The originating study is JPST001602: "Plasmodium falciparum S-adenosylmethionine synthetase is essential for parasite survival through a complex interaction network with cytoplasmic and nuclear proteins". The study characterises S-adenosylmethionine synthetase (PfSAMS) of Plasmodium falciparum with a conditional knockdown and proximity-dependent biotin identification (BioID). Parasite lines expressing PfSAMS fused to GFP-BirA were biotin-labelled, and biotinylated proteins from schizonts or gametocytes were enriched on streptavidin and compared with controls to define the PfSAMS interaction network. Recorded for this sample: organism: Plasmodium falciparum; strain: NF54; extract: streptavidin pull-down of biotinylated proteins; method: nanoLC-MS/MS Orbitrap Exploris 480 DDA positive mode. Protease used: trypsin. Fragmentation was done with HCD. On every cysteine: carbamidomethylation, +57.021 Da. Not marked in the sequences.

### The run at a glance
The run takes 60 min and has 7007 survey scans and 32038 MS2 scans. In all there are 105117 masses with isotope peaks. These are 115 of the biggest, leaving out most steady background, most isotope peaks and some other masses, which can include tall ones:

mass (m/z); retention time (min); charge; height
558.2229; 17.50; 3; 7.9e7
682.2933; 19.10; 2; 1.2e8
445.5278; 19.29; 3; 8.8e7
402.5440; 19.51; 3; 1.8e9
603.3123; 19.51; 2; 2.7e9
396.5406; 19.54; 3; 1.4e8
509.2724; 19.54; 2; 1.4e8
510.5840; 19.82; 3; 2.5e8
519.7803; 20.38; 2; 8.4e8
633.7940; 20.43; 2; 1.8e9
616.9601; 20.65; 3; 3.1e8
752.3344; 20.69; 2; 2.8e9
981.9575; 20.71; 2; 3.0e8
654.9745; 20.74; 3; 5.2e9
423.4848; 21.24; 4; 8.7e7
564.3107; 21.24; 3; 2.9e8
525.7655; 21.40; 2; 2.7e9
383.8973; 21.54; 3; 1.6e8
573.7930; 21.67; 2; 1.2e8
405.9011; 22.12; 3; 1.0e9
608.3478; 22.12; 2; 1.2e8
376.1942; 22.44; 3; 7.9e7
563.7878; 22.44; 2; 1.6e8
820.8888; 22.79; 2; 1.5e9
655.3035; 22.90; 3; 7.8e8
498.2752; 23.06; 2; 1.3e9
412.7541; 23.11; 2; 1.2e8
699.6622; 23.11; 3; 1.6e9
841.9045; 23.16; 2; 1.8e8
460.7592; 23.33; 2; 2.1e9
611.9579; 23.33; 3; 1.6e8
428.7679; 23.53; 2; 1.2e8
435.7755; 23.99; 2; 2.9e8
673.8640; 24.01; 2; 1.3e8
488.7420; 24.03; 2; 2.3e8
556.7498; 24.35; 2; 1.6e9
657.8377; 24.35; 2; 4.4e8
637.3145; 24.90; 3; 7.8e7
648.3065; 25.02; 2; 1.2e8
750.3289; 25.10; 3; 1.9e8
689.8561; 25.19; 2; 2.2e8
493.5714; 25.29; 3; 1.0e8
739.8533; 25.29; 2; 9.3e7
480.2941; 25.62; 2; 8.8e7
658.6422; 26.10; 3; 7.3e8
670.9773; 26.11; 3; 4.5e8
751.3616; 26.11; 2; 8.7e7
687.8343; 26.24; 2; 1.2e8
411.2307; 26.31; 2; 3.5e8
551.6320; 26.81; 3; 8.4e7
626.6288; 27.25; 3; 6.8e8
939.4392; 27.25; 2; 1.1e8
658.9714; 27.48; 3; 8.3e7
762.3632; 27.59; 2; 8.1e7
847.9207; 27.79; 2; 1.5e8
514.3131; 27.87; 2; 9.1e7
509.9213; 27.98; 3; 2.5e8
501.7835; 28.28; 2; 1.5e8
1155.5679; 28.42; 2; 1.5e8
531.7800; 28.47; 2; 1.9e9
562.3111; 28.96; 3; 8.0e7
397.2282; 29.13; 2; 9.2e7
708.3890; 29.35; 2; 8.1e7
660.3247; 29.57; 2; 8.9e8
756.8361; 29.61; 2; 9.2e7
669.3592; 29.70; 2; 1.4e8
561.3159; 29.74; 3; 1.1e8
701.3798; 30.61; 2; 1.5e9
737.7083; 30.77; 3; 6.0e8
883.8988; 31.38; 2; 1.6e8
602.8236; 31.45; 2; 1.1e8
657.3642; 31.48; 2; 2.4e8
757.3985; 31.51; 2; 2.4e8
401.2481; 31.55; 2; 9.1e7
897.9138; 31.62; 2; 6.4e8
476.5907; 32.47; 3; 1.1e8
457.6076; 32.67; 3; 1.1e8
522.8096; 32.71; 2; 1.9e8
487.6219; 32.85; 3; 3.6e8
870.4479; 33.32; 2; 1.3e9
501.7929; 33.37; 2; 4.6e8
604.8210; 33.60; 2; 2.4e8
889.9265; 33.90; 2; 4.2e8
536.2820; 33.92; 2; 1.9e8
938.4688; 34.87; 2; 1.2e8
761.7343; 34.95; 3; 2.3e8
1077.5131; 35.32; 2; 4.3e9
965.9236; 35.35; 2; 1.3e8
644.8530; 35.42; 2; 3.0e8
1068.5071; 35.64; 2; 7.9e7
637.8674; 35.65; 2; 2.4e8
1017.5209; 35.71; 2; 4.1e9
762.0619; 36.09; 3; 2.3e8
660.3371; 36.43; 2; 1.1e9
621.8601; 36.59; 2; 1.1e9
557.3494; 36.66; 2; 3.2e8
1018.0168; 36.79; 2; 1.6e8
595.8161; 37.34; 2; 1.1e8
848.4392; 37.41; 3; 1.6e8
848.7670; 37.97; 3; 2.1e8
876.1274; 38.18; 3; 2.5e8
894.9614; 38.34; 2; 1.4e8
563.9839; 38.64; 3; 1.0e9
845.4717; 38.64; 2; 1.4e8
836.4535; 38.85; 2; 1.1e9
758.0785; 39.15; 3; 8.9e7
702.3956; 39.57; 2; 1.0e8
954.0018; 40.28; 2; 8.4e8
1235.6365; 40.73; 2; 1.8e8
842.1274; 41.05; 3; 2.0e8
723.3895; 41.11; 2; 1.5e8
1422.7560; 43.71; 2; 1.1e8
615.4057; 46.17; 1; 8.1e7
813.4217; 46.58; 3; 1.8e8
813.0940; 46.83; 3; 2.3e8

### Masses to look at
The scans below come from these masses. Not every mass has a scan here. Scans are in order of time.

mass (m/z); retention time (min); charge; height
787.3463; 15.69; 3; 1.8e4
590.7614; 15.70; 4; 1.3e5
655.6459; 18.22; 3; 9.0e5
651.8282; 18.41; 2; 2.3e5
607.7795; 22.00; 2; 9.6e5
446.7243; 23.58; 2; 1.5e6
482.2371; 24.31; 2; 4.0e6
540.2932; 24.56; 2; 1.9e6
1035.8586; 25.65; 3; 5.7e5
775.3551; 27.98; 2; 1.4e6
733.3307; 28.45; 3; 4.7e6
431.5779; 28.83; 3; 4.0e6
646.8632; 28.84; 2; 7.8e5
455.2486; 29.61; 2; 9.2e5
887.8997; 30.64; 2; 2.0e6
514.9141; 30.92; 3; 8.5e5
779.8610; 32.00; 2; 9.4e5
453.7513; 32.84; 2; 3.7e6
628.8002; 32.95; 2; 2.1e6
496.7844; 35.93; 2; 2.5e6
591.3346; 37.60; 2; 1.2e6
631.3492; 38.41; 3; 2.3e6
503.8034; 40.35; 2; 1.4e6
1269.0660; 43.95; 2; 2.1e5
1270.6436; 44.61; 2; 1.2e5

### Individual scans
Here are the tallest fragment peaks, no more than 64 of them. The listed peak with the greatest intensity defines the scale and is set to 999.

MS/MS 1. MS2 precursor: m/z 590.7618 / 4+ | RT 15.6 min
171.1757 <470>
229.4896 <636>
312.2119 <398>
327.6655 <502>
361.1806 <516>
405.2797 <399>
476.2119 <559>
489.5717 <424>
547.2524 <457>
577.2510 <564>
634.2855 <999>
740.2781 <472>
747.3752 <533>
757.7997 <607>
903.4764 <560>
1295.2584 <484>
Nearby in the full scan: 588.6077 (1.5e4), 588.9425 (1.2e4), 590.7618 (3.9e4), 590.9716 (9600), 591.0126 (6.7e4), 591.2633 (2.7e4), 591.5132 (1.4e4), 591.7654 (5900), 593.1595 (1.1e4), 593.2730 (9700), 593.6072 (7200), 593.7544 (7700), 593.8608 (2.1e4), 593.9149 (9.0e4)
Fragment matches: 361.1806: y3; 476.2119: y4; 547.2524: y5; 634.2855: y6; 747.3752: y7; 903.4764: y9; 757.7997: b15^2
Sequences that fit: {"GTSHMDSSSNQTSHGVISADEGR": "90%"}

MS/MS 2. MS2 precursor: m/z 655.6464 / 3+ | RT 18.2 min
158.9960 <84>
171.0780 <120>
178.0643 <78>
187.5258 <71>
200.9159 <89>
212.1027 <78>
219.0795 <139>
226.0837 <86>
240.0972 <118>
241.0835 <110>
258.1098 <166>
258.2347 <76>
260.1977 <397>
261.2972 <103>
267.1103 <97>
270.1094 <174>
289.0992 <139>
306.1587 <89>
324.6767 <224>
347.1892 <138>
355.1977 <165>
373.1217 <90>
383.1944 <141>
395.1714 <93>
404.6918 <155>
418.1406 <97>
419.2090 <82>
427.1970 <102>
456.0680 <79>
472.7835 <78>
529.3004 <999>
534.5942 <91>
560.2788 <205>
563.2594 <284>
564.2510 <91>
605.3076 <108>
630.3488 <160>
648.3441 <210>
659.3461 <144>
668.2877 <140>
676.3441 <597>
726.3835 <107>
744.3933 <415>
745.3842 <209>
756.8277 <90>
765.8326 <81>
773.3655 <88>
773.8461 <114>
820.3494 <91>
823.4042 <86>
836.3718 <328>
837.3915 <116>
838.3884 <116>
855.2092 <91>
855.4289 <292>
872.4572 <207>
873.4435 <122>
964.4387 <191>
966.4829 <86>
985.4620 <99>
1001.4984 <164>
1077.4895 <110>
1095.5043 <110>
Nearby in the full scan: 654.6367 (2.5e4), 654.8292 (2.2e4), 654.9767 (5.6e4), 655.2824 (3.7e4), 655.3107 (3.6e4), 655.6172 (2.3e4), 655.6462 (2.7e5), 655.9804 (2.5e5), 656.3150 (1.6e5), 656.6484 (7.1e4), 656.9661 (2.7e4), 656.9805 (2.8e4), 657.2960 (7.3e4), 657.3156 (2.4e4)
Fragment matches: 260.1977: y2; 529.3004: y5; 630.3488: y6; 744.3933: y7; 872.4572: y8; 1001.4984: y9; 306.1587: b3; 563.2594: b5; 676.3441: b6; 836.3718: b7; 964.4387: b8; 668.2877: b11^2; 726.3835: y7-18; 855.4289: y8-17; 240.0972: int(EQ-18); 258.1098: int(EQ); 267.1103: int(HE); 270.1094: int(PGD); 289.0992: int(CQ); 383.1944: int(PGDL); 395.1714: int(HEQ); 418.1406: int(CQE); 605.3076: int(PHEQL)
Sequences that fit: {"APHEQLCQEQNTPGDLK": "99%"}

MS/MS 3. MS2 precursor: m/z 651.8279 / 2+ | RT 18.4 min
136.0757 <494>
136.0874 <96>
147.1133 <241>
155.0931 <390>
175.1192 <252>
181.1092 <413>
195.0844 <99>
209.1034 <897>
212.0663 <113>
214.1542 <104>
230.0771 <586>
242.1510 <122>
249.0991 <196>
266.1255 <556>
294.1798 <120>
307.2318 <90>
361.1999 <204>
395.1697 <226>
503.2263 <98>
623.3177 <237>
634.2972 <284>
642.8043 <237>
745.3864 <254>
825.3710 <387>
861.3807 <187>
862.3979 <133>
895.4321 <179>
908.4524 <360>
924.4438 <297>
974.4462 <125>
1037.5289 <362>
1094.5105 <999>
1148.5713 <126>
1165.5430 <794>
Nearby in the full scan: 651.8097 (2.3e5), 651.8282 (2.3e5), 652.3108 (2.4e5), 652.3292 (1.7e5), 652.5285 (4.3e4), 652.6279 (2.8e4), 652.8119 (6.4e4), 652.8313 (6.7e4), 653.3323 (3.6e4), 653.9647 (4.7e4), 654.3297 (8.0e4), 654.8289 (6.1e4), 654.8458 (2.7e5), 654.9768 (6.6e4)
Fragment matches: 147.1133: y1; 294.1798: y2; 623.3177: y5; 825.3710: y7; 924.4438: y8; 1037.5289: y9; 266.1255: b2; 895.4321: b8; 1148.5713: y10-17; 249.0991: b2-17; 361.1999: b3-18
Sequences that fit: {"HQLVSDTNNFK": "99%"}

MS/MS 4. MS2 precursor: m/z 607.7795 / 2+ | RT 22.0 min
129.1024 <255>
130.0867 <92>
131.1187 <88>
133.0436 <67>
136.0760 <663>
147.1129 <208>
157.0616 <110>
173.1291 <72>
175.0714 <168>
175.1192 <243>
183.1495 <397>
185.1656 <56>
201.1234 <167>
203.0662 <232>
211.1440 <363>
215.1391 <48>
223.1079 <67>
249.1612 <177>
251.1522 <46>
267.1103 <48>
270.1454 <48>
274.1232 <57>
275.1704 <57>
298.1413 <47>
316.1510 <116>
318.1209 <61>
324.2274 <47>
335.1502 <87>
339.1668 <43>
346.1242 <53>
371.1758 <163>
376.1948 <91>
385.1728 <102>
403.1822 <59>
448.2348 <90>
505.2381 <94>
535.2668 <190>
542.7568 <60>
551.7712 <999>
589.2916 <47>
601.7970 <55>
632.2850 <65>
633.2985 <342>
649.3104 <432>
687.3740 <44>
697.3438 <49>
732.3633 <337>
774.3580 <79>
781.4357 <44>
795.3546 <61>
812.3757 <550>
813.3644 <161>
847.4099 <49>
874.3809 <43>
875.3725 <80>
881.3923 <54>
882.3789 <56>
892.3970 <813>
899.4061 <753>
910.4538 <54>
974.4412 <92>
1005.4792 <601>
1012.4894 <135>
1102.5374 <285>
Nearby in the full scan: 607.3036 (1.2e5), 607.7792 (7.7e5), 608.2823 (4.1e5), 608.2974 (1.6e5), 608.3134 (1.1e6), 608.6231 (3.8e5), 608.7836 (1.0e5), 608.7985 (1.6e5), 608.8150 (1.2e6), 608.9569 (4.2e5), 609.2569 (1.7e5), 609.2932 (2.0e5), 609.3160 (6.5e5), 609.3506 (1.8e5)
Fragment matches: 175.1192: y1; 335.1502: y2; 448.2348: y3; 535.2668: y4; 649.3104: y5; 812.3757: y6; 899.4061: y7; 1012.4894: y8; 203.0662: b2; 316.1510: b3; 403.1822: b4; 318.1209: y2-17; 632.2850: y5-17; 795.3546: y6-17; 881.3923: y7-18; 882.3789: y7-17; 298.1413: b3-18; 385.1728: b4-18; 175.0714: a2; 133.0436: immonium C(cam); 136.0760: immonium Y
Sequences that fit: {"SDLSYNSLCR": "99%"}

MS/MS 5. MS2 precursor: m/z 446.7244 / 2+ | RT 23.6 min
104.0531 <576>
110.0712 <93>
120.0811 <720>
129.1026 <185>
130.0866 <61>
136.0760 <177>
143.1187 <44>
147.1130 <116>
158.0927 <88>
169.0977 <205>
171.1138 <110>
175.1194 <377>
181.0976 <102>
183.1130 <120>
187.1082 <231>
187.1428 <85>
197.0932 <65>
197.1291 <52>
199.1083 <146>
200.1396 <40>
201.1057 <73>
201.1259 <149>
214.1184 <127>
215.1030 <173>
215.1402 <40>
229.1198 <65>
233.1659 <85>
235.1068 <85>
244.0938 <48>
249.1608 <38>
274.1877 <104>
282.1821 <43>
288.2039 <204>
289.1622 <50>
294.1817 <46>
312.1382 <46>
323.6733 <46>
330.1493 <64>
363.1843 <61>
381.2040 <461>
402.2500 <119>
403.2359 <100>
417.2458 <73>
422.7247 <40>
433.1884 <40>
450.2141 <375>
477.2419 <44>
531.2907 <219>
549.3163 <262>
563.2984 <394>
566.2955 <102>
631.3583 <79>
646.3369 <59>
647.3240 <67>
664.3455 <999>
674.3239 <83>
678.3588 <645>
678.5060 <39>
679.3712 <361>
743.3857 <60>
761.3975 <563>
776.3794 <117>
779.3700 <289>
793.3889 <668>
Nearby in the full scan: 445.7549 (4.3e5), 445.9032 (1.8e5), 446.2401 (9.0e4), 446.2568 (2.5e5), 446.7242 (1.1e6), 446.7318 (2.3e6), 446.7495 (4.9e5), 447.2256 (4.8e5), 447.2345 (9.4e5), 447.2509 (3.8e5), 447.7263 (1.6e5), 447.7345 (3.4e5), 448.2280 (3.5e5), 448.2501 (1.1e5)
Fragment matches: 175.1194: y1; 363.1843: y3; 450.2141: y4; 563.2984: y5; 664.3455: y6; 761.3975: y7; 381.2040: y7^2; 330.1493: b3; 158.0927: y1-17; 433.1884: y4-17; 646.3369: y6-18; 647.3240: y6-17; 323.6733: y6-18^2; 743.3857: y7-18; 312.1382: b3-18; 201.1057: a2; 104.0531: immonium M
Sequences that fit: {"MPTISGMR": "99%"}

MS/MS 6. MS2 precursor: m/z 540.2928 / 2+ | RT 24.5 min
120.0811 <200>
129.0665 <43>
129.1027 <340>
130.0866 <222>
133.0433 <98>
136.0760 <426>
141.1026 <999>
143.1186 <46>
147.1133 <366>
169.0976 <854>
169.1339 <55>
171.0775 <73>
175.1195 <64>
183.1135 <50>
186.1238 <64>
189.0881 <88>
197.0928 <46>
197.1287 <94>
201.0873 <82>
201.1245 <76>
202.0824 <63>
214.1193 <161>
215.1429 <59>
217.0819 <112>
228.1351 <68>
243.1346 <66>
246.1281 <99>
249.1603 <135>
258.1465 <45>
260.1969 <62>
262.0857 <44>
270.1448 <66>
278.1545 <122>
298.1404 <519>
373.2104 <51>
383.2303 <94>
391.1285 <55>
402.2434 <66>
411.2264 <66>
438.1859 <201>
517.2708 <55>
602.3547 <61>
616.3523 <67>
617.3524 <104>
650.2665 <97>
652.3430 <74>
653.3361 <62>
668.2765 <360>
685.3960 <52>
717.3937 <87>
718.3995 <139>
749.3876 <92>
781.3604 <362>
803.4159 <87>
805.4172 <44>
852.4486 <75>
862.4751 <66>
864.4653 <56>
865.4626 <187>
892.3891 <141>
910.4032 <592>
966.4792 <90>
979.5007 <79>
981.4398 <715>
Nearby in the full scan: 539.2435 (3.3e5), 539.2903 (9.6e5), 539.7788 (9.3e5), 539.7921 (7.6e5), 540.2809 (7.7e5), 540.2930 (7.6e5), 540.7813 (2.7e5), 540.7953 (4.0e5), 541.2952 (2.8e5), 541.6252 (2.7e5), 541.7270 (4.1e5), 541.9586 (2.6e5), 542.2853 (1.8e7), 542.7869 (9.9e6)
Fragment matches: 147.1133: y1; 852.4486: y7; 228.1351: b2; 129.1027: y1-18; 130.0866: y1-17; 298.1404: b3-17; 411.2264: b4-17; 136.0760: immonium Y
Sequences that fit: {"INSIYDLNK": "80%"}

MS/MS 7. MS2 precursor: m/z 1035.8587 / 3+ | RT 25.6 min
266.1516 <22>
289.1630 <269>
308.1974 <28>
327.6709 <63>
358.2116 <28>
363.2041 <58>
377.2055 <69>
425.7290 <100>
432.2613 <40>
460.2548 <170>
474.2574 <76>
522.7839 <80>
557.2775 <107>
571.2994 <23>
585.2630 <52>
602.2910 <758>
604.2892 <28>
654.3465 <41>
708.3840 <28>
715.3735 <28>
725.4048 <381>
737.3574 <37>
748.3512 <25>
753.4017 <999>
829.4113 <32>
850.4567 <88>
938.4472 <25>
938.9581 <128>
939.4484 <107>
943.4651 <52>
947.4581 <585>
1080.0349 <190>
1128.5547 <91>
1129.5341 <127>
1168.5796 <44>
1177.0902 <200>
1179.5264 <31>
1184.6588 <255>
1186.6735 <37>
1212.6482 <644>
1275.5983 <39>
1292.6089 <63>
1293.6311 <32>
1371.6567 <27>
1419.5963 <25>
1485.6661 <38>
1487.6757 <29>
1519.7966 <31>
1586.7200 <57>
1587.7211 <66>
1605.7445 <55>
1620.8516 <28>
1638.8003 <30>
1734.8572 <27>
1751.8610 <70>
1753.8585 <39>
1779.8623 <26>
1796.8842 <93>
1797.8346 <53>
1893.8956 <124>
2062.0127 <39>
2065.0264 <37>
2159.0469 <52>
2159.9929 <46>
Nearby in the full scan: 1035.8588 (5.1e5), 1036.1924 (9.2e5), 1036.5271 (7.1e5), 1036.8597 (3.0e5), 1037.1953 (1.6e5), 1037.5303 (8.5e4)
Fragment matches: 289.1630: y2; 602.2910: y5; 715.3735: y6; 829.4113: y7; 943.4651: y8; 1129.5341: y10; 1485.6661: y13; 1586.7200: y14; 1796.8842: y16; 1893.8956: y17; 947.4581: y17^2; 2062.0127: y19; 2159.0469: y20; 1080.0349: y20^2; 1128.5547: y21^2; 1177.0902: y22^2; 557.2775: b5; 327.6709: b6^2; 753.4017: b7; 377.2055: b7^2; 850.4567: b8; 425.7290: b8^2; 474.2574: b9^2; 522.7839: b10^2; 1212.6482: b12; 585.2630: y5-17; 938.4472: y17-18^2; 938.9581: y17-17^2; 1168.5796: y22-17^2; 725.4048: a7; 1184.6588: a12; 266.1516: int(PPA); 308.1974: int(PPL); 363.2041: int(PPPA); 460.2548: int(PPPPA); 1587.7211: y14 iso1
Sequences that fit: {"RGTQNPVPPPPAPPLTNNQGENNIPTDNR": "99%"}

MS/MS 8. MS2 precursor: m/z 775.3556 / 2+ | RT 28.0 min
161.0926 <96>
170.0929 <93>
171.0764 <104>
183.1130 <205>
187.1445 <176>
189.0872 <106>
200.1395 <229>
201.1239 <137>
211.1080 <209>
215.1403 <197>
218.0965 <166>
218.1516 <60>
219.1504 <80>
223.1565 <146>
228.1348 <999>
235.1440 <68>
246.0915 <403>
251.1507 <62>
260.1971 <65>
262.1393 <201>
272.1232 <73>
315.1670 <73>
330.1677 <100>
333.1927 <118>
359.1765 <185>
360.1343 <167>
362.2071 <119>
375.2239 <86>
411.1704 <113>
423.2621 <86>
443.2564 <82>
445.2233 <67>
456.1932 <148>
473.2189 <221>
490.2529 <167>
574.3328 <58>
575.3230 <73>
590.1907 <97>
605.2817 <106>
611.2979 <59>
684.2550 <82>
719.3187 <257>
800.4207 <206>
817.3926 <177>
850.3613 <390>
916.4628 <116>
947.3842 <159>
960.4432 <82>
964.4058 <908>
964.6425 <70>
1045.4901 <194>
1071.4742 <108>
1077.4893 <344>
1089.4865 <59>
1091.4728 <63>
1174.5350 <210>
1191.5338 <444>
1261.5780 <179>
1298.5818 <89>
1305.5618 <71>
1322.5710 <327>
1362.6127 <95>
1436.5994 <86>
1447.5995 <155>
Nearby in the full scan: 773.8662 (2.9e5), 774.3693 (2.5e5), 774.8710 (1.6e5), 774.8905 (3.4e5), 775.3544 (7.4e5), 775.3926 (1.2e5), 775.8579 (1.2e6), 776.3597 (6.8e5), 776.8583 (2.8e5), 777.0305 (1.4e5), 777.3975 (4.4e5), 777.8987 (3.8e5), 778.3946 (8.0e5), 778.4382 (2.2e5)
Fragment matches: 262.1393: y2; 375.2239: y3; 490.2529: y4; 605.2817: y5; 719.3187: y6; 850.3613: y7; 964.4058: y8; 1077.4893: y9; 1191.5338: y10; 1322.5710: y11; 228.1348: b2; 359.1765: b3; 473.2189: b4; 947.3842: y8-17; 211.1080: b2-17; 456.1932: b4-17; 200.1395: a2; 445.2233: a4; 218.0965: int(NM-28); 246.0915: int(NM); 360.1343: int(NMN)
Sequences that fit: {"INMNINMNDDIDK": "99%"}

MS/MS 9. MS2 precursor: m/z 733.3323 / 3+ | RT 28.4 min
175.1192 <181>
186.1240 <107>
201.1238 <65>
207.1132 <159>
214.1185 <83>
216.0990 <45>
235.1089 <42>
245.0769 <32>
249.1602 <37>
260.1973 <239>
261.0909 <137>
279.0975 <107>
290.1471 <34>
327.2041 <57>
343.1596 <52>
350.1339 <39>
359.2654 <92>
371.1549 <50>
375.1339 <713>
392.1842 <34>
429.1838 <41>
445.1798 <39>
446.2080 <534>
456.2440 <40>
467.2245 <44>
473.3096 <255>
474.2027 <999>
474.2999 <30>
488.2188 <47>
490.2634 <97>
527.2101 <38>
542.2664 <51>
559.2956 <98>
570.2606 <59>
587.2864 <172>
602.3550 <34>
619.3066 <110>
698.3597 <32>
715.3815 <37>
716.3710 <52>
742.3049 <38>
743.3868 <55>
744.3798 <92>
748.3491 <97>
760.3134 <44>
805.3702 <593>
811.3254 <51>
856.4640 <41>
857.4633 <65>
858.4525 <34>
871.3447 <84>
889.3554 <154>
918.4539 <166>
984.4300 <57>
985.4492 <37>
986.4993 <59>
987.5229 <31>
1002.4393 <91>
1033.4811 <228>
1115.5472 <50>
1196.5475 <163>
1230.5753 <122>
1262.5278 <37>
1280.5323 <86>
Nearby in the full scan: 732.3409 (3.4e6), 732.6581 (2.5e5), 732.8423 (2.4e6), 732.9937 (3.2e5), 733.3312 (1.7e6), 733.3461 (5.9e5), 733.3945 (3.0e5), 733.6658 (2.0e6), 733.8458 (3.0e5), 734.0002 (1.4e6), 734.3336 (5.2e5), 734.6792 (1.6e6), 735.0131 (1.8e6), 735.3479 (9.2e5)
Fragment matches: 175.1192: y1; 290.1471: y2; 490.2634: y4; 619.3066: y5; 748.3491: y6; 805.3702: y7; 918.4539: y8; 1033.4811: y9; 1196.5475: y10; 760.3134: b7; 889.3554: b8; 445.1798: b8^2; 1002.4393: b9; 1280.5323: b11; 527.2101: b5-18; 742.3049: b7-18; 871.3447: b8-18; 984.4300: b9-18; 1262.5278: b11-18; 392.1842: int(LYD)
Sequences that fit: {"EGKDDSQELYDIGEESLDR": "99%"}

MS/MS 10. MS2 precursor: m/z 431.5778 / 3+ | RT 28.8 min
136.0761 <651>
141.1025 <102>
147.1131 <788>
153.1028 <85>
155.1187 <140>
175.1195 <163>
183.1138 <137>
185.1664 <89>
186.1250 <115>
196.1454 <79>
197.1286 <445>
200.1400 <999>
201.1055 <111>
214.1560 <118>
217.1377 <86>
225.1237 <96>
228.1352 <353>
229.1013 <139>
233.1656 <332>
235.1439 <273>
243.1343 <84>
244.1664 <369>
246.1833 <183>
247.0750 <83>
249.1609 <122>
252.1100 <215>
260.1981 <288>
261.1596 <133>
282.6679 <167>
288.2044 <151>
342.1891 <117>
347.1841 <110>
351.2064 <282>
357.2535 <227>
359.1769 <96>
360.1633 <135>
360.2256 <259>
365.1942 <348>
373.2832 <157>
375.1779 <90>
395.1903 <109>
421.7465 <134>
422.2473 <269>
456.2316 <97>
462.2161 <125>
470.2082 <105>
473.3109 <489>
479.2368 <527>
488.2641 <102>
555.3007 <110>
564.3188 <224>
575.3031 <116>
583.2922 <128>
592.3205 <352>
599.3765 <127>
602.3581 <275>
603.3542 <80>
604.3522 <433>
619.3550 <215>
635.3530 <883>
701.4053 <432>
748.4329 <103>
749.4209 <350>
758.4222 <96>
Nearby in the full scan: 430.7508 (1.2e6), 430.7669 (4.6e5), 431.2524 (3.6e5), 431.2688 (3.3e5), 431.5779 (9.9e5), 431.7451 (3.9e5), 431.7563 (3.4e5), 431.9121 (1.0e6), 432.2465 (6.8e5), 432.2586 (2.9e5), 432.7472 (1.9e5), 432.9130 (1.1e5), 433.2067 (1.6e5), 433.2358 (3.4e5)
Fragment matches: 147.1131: y1; 246.1833: y2; 360.2256: y3; 473.3109: y4; 604.3522: y5; 701.4053: y6; 351.2064: y6^2; 228.1352: b2; 365.1942: b3; 479.2368: b4; 592.3205: b5; 347.1841: b3-18; 462.2161: b4-17; 200.1400: a2; 342.1891: int(LPM); 359.1769: int(MLN); 456.2316: int(NLPM); 555.3007: int(PMLNV)
Sequences that fit: {"NLHNLPMLNVK": "99%"}

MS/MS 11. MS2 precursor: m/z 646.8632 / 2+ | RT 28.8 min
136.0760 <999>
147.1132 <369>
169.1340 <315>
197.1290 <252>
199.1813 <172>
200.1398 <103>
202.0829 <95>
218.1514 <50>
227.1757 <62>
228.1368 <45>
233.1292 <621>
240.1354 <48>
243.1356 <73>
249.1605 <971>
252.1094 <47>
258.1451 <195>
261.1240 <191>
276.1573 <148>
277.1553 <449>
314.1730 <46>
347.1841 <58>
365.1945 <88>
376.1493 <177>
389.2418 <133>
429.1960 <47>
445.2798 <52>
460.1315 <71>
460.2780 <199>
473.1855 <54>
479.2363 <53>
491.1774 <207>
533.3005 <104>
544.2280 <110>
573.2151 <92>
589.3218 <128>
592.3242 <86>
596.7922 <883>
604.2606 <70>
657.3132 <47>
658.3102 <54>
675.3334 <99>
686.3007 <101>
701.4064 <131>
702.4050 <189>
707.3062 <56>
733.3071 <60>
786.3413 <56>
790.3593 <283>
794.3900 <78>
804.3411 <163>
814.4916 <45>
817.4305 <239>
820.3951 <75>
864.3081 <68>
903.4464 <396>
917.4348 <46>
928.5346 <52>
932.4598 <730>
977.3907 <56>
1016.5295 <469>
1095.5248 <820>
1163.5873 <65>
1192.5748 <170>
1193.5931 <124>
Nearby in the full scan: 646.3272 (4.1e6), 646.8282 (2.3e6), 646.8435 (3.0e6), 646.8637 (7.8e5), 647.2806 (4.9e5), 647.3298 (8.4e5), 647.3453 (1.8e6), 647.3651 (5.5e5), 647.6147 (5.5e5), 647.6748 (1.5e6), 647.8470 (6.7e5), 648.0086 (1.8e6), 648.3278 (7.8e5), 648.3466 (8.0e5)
Same neutral mass as scan 10, in a different charge state and at about the same time. Shared peaks include that scan's b2, b3, b4, b5, y1 and y6.
Fragment matches: 147.1132: y1; 701.4064: y6; 814.4916: y7; 928.5346: y8; 533.3005: y9^2; 228.1368: b2; 365.1945: b3; 479.2363: b4; 592.3242: b5; 347.1841: b3-18; 200.1398: a2
Sequences that fit: {"NLHNLPMLNVK": "90%"}
Probable co-eluting peptide: YIIIDDDNIAK/2 at m/z 646.84, with 218.1514: y2; 277.1553: b2; 445.2798: y4; 675.3334: y6; 790.3593: y7; 903.4464: y8; 1016.5295: y9

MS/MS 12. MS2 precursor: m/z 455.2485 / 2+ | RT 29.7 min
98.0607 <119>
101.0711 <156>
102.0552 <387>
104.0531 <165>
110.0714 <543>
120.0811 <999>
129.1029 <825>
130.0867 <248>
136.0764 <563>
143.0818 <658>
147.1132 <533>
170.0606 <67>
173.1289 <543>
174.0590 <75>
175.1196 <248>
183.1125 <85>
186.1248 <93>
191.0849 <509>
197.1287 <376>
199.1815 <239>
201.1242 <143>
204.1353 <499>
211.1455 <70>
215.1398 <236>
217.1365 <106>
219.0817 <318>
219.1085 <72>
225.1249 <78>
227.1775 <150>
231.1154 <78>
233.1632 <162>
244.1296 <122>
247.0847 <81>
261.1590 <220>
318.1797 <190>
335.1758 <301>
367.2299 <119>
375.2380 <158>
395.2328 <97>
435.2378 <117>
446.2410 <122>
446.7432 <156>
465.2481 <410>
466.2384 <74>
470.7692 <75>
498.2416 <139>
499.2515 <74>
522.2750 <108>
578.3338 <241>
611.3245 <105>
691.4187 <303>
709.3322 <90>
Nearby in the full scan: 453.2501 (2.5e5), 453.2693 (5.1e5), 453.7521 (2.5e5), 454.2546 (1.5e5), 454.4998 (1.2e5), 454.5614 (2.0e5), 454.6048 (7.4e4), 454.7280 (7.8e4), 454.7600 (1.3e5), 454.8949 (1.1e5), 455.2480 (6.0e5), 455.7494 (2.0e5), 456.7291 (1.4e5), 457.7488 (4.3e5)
Fragment matches: 147.1132: y1; 261.1590: y2; 318.1797: y3; 465.2481: y4; 578.3338: y5; 691.4187: y6; 219.0817: b2; 129.1029: y1-18; 130.0867: y1-17; 244.1296: y2-17; 191.0849: a2; 446.2410: p-18^2; 104.0531: immonium M; 120.0811: immonium F
Sequences that fit: {"SMILFGNK": "99%"}

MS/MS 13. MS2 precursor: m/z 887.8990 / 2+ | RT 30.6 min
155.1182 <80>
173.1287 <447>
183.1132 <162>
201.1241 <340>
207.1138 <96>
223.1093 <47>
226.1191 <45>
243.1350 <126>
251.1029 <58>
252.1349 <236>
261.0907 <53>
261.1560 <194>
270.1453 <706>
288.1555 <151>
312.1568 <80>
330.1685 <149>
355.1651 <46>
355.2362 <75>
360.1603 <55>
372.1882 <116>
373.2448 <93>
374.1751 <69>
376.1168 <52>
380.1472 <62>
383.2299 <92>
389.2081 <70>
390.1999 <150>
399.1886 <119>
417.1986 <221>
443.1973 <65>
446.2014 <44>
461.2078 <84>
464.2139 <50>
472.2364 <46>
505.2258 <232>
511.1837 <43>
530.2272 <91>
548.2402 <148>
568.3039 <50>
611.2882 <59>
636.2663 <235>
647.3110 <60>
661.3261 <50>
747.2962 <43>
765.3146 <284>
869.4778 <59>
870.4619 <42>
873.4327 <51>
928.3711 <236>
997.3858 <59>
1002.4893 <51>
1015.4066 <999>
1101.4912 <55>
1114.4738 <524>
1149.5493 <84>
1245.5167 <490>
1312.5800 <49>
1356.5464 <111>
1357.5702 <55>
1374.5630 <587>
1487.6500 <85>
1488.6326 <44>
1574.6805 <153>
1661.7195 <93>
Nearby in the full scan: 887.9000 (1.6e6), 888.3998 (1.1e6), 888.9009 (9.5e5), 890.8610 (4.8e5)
Fragment matches: 261.1560: y2; 390.1999: y3; 505.2258: y4; 636.2663: y5; 765.3146: y6; 928.3711: y7; 1015.4066: y8; 1114.4738: y9; 1245.5167: y10; 1374.5630: y11; 1487.6500: y12; 1574.6805: y13; 1661.7195: y14; 201.1241: b2; 288.1555: b3; 661.3261: b6; 372.1882: y3-18; 747.2962: y6-18; 997.3858: y8-18; 1356.5464: y11-18; 183.1132: b2-18; 270.1453: b3-18; 383.2299: b4-18; 173.1287: a2; 223.1093: int(SY-28); 243.1350: int(IE); 251.1029: int(SY); 261.0907: int(EM); 312.1568: int(SIE-18); 330.1685: int(SIE); 360.1603: int(EMV); 374.1751: int(IEM); 376.1168: int(EMD); 380.1472: int(SYE); 417.1986: int(SSIE); 461.2078: int(SIEM); 511.1837: int(SYEM)
Sequences that fit: {"ISSIEMVSYEMDENK": "99%"}

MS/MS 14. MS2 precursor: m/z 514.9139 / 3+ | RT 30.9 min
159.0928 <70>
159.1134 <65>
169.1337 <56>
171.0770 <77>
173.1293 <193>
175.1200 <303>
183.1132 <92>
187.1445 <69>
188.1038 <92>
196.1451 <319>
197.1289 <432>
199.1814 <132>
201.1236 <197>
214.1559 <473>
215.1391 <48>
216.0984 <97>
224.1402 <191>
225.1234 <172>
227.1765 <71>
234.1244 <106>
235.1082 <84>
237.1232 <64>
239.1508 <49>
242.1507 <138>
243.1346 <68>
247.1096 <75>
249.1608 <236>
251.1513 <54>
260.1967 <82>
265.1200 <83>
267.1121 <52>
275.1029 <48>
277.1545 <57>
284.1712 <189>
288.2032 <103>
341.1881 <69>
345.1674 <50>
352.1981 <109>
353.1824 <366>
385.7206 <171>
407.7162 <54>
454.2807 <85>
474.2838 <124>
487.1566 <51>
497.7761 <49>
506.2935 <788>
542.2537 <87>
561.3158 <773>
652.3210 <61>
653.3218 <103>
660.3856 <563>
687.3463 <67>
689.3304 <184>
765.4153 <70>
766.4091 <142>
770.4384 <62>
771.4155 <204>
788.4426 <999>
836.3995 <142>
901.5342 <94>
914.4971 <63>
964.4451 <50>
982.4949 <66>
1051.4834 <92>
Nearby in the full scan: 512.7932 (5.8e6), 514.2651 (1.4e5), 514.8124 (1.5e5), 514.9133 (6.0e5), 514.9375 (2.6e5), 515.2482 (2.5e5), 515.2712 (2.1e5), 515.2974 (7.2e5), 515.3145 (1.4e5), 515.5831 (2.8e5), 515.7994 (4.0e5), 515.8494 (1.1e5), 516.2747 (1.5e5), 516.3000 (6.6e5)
Fragment matches: 284.1712: y2; 542.2537: y4; 689.3304: y5; 345.1674: y5^2; 836.3995: y6; 964.4451: y7; 1051.4834: y8; 216.0984: b2; 188.1038: a2
Sequences that fit: {"NTYISQFFEEHK": "90%"}
Probable co-eluting peptide: QIQVSWLR/2 at m/z 515.30, with 175.1200: y1; 242.1507: b2; 288.2032: y2; 474.2838: y3; 561.3158: y4; 660.3856: y5; 788.4426: y6

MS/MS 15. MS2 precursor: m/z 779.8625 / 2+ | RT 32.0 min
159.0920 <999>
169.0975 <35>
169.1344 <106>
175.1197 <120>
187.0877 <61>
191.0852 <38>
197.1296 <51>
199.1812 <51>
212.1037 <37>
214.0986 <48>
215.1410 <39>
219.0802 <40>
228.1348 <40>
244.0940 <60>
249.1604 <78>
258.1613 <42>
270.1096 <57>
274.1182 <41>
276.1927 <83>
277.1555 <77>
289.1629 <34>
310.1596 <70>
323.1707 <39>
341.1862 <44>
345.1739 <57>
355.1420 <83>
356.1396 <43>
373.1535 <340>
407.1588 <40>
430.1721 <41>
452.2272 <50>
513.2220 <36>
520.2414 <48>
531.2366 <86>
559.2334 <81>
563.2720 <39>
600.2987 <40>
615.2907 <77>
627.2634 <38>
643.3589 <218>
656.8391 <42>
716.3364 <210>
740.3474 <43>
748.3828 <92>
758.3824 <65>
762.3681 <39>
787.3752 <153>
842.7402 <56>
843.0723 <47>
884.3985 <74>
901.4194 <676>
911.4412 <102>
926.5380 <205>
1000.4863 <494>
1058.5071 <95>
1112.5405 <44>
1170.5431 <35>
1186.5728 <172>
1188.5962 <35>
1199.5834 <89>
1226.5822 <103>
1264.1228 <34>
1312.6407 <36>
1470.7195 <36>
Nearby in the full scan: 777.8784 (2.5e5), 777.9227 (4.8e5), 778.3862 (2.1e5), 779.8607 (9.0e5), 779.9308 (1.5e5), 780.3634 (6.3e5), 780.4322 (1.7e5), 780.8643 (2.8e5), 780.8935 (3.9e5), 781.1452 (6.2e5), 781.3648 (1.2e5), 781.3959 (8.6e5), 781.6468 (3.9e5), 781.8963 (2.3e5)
Fragment matches: 175.1197: y1; 289.1629: y2; 452.2272: y3; 615.2907: y4; 716.3364: y5; 787.3752: y6; 901.4194: y7; 1000.4863: y8; 1186.5728: y9; 373.1535: b3; 559.2334: b4; 884.3985: y7-17; 355.1420: b3-18; 531.2366: a4; 159.0920: immonium W
Sequences that fit: {"ADWWVNATYYNR": "99%"}

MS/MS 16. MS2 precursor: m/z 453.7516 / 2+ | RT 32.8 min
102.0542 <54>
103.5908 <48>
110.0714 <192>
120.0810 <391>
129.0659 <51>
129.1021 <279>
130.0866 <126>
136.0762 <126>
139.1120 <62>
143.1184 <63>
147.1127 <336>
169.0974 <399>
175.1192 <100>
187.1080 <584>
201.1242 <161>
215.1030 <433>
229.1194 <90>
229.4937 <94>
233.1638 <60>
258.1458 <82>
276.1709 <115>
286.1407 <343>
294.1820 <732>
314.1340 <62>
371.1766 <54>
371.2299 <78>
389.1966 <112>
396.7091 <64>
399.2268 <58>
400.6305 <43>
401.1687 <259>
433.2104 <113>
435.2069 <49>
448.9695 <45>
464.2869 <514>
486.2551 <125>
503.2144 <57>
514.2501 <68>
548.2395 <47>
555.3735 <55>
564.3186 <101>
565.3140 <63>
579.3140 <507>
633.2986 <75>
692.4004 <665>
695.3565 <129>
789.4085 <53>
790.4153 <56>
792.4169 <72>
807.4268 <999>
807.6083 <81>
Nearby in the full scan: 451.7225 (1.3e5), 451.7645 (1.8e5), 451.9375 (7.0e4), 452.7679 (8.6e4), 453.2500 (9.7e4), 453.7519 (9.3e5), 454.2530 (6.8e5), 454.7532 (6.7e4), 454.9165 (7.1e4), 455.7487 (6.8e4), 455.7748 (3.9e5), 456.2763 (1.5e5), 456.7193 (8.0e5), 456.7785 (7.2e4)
Fragment matches: 147.1127: y1; 294.1820: y2; 464.2869: y4; 579.3140: y5; 692.4004: y6; 807.4268: y7; 215.1030: b2; 129.1021: y1-18; 130.0866: y1-17; 276.1709: y2-18; 789.4085: y7-18; 187.1080: a2; 201.1242: int(DI-28); 229.1194: int(DI); 286.1407: int(IDG); 399.2268: int(IDGL); 401.1687: int(DIDG); 433.2104: int(DGLF); 120.0810: immonium F
Sequences that fit: {"VDIDGLFK": "99%"}

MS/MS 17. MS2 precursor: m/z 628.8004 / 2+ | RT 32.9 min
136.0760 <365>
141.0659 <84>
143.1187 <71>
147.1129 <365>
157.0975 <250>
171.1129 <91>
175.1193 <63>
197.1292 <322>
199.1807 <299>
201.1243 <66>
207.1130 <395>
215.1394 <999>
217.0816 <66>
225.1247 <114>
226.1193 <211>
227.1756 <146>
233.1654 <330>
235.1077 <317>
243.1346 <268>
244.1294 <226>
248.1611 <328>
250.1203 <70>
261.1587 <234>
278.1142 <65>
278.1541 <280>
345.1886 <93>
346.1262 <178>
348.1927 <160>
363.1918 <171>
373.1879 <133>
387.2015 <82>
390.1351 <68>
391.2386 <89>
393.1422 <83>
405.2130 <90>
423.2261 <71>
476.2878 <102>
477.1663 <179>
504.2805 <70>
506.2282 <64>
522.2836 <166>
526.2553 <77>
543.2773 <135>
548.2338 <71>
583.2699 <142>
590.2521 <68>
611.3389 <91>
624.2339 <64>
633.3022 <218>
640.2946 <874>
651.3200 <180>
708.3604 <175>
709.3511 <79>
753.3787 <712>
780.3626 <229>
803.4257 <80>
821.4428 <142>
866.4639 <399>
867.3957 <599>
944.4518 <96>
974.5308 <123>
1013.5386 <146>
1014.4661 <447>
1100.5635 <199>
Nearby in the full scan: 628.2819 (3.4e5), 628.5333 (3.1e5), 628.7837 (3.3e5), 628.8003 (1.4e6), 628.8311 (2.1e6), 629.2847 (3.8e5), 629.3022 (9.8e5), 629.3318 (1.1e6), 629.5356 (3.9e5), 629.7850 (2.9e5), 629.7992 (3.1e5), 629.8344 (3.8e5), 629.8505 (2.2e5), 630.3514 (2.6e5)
Fragment matches: 147.1129: y1; 278.1541: y2; 391.2386: y3; 522.2836: y4; 651.3200: y5; 780.3626: y6; 867.3957: y7; 1014.4661: y8; 243.1346: b2; 225.1247: b2-18; 215.1394: a2; 346.1262: int(SEE); 348.1927: int(LFS); 390.1351: int(EEM); 477.1663: int(SEEM)
Sequences that fit: {"ELFSEEMIMK": "99%"}

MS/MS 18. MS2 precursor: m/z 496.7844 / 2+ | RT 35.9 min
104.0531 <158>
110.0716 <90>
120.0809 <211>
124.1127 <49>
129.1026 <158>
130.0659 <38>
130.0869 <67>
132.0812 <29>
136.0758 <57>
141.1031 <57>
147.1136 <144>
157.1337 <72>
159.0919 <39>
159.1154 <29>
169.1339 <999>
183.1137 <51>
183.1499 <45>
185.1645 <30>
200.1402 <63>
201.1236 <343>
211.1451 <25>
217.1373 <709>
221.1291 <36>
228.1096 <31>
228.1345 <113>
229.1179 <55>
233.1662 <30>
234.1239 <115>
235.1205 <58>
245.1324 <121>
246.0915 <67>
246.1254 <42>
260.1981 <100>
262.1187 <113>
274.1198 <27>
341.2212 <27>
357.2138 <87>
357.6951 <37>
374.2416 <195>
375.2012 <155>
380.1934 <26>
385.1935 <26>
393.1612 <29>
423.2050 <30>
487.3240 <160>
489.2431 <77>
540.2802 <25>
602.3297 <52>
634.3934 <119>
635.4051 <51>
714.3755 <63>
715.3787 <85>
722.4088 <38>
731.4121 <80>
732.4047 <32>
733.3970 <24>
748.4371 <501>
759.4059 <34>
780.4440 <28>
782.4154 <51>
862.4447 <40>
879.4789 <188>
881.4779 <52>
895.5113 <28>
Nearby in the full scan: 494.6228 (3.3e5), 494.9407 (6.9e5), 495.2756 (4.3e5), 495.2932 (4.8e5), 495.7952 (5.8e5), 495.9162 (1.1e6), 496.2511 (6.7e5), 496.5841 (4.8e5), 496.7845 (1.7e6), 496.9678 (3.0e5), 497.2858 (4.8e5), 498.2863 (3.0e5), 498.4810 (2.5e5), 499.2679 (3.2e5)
Fragment matches: 147.1136: y1; 260.1981: y2; 374.2416: y3; 487.3240: y4; 634.3934: y5; 748.4371: y6; 879.4789: y7; 245.1324: b2; 129.1026: y1-18; 130.0869: y1-17; 357.2138: y3-17; 731.4121: y6-17; 862.4447: y7-17; 217.1373: a2; 200.1402: int(LN-28); 228.1345: int(LN); 234.1239: int(NF-28); 246.0915: int(MN); 262.1187: int(NF); 341.2212: int(LNL); 375.2012: int(NFL); 393.1612: int(MNF); 104.0531: immonium M; 120.0809: immonium F
Sequences that fit: {"LMNFLNLK": "99%"}

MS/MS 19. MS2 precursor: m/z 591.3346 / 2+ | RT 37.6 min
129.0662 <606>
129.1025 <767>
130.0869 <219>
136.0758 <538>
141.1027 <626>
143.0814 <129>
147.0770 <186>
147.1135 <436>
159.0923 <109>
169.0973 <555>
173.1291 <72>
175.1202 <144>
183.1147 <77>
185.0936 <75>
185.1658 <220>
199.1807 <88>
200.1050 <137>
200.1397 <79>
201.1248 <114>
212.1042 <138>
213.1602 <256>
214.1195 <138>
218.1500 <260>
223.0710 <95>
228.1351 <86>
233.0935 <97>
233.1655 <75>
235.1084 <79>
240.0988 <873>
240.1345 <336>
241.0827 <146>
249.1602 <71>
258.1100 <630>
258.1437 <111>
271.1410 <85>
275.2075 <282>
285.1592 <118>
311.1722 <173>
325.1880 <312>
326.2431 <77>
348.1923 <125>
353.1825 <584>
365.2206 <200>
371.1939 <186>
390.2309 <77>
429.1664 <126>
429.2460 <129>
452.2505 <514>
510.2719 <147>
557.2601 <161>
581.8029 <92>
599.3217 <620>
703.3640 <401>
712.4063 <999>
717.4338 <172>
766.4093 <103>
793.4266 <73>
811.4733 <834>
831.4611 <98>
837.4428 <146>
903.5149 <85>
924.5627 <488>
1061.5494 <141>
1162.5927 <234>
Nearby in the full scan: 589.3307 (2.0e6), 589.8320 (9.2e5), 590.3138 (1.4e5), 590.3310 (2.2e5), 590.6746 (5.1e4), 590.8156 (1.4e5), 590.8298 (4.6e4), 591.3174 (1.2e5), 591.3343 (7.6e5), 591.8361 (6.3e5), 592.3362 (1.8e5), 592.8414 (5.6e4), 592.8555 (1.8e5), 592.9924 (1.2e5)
Fragment matches: 147.1135: y1; 218.1500: y2; 365.2206: y3; 452.2505: y4; 599.3217: y5; 712.4063: y6; 811.4733: y7; 924.5627: y8; 258.1100: b2; 371.1939: b3; 129.1025: y1-18; 130.0869: y1-17; 200.1397: y2-18; 201.1248: y2-17; 348.1923: y3-17; 240.0988: b2-18; 241.0827: b2-17; 353.1825: b3-18; 185.1658: int(IV-28); 213.1602: int(IV); 235.1084: int(FS); 326.2431: int(IVL)
Sequences that fit: {"EQIVLFSFAK": "99%"}

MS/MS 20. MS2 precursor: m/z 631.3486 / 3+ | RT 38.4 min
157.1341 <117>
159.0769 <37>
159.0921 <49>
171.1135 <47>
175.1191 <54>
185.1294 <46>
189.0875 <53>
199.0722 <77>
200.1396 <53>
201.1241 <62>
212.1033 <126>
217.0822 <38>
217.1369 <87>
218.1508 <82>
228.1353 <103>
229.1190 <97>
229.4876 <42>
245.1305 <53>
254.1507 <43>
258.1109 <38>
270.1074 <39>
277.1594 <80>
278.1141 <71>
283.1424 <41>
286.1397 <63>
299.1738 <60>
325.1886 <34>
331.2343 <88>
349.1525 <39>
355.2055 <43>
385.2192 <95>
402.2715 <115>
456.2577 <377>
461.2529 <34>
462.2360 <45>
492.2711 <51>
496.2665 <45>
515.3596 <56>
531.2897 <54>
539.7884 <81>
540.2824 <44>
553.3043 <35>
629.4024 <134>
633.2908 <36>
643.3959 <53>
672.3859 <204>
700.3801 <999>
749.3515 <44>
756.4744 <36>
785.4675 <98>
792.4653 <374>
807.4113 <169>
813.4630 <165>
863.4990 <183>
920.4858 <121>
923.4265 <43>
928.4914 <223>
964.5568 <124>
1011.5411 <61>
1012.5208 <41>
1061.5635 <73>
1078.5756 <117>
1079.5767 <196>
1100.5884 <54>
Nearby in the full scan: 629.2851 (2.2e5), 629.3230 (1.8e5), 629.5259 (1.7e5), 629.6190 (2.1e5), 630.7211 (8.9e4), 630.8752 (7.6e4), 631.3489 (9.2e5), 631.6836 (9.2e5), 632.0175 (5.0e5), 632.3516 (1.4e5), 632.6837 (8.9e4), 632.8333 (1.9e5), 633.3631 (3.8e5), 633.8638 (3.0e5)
Fragment matches: 218.1508: y2; 331.2343: y3; 402.2715: y4; 515.3596: y5; 629.4024: y6; 792.4653: y7; 863.4990: y8; 964.5568: y9; 1079.5767: y10; 385.2192: b3; 456.2577: b4; 553.3043: b5; 277.1594: b5^2; 700.3801: b6; 813.4630: b7; 928.4914: b8; 1100.5884: b10; 200.1396: y2-18; 201.1241: y2-17; 1061.5635: y10-18; 531.2897: y10-18^2; 1011.5411: b9-18; 1012.5208: b9-17; 672.3859: a6; 785.4675: a7; 157.1341: int(LA-28); 185.1294: int(LA); 189.0875: int(DT-28); 199.0722: int(DT-18); 217.0822: int(DT); 228.1353: int(NL); 229.1190: int(LD); 245.1305: int(PF); 278.1141: int(YN); 299.1738: int(NLA); 349.1525: int(AYN); 462.2360: int(AYNL)
Sequences that fit: {"RLDAPFIDTAYNLALAK": "99%"}

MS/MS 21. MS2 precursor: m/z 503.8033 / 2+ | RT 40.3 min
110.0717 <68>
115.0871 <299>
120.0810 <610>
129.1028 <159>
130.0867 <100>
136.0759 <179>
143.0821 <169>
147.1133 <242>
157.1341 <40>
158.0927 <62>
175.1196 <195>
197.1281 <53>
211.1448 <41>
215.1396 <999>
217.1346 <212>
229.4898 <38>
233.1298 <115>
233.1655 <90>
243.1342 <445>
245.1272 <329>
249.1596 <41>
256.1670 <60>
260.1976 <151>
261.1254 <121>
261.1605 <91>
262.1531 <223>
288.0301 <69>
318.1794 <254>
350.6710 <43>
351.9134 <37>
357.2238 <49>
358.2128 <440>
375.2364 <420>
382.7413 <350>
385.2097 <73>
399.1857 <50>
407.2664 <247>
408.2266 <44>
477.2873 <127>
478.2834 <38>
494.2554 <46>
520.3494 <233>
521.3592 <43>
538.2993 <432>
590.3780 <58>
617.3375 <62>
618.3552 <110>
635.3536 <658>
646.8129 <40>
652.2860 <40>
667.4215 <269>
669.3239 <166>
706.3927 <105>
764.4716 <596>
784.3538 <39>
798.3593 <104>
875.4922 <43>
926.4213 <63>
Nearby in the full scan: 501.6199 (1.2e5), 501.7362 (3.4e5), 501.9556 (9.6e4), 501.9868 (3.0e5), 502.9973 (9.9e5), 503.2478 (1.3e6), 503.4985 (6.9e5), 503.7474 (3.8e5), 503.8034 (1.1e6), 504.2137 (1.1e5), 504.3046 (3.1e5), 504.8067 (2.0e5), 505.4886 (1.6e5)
Fragment matches: 147.1133: y1; 260.1976: y2; 407.2664: y3; 520.3494: y4; 667.4215: y5; 764.4716: y6; 382.7413: y6^2; 243.1342: b2; 129.1028: y1-18; 130.0867: y1-17; 215.1396: a2; 217.1346: int(PF-28); 233.1655: int(FL-28); 245.1272: int(PF); 261.1605: int(FL); 358.2128: int(PFL); 408.2266: int(FLF); 120.0810: immonium F
Sequences that fit: {"LEPFLFLK": "95%"}

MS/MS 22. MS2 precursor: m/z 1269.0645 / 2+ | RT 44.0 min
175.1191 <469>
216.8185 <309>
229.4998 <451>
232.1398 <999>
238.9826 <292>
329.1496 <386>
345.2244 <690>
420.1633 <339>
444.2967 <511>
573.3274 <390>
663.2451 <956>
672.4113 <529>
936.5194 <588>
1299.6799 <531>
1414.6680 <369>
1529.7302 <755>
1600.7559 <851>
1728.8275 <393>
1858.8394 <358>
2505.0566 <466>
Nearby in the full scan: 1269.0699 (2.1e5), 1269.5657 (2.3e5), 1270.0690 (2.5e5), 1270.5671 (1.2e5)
Fragment matches: 175.1191: y1; 232.1398: y2; 345.2244: y3; 444.2967: y4; 573.3274: y5; 672.4113: y6; 936.5194: y8; 1299.6799: y11; 1414.6680: y12; 1529.7302: y13; 1600.7559: y14; 1728.8275: y15; 663.2451: b5-17; 329.1496: int(EQA)
Sequences that fit: {"CYLNEEQADDSFETYVEVLGR": "99%"}

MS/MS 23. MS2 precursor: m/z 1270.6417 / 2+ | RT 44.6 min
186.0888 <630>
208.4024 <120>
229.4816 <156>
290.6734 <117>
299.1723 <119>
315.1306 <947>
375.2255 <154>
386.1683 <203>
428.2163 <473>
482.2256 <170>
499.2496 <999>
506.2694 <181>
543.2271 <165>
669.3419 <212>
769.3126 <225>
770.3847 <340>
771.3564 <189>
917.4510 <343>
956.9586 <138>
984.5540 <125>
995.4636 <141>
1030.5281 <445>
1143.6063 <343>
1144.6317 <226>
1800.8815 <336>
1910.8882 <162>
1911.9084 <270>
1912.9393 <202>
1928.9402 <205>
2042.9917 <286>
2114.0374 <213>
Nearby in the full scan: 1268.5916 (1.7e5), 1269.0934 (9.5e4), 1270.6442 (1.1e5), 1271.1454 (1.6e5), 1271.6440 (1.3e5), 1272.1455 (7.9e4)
Fragment matches: 375.2255: y3; 506.2694: y4; 770.3847: y6; 917.4510: y7; 1030.5281: y8; 1143.6063: y9; 1800.8815: y15; 1928.9402: y16; 186.0888: b2; 315.1306: b3; 428.2163: b4; 499.2496: b5; 1911.9084: y16-17; 482.2256: b5-17; 543.2271: int(FTYM)
Sequences that fit: {"NAEIAIQSNNDNIILFTYMLDK": "99%"}

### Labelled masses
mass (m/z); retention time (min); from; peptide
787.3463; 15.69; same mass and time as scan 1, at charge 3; GTSHMDSSSNQTSHGVISADEGR
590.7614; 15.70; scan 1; GTSHMDSSSNQTSHGVISADEGR
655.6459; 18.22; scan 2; APHEQLCQEQNTPGDLK
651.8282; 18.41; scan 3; HQLVSDTNNFK
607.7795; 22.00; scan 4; SDLSYNSLCR
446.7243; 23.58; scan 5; MPTISGMR
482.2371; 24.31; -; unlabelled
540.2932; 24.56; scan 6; INSIYDLNK (uncertain)
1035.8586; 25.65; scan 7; RGTQNPVPPPPAPPLTNNQGENNIPTDNR
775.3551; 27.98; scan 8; INMNINMNDDIDK
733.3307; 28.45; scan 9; EGKDDSQELYDIGEESLDR
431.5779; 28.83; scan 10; NLHNLPMLNVK
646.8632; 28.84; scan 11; NLHNLPMLNVK
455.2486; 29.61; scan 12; SMILFGNK
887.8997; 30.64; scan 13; ISSIEMVSYEMDENK
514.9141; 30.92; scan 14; NTYISQFFEEHK
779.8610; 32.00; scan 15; ADWWVNATYYNR
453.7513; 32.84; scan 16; VDIDGLFK
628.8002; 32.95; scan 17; ELFSEEMIMK
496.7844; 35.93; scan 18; LMNFLNLK
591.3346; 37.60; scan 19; EQIVLFSFAK
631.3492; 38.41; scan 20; RLDAPFIDTAYNLALAK
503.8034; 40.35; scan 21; LEPFLFLK
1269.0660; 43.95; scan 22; CYLNEEQADDSFETYVEVLGR
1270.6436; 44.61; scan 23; NAEIAIQSNNDNIILFTYMLDK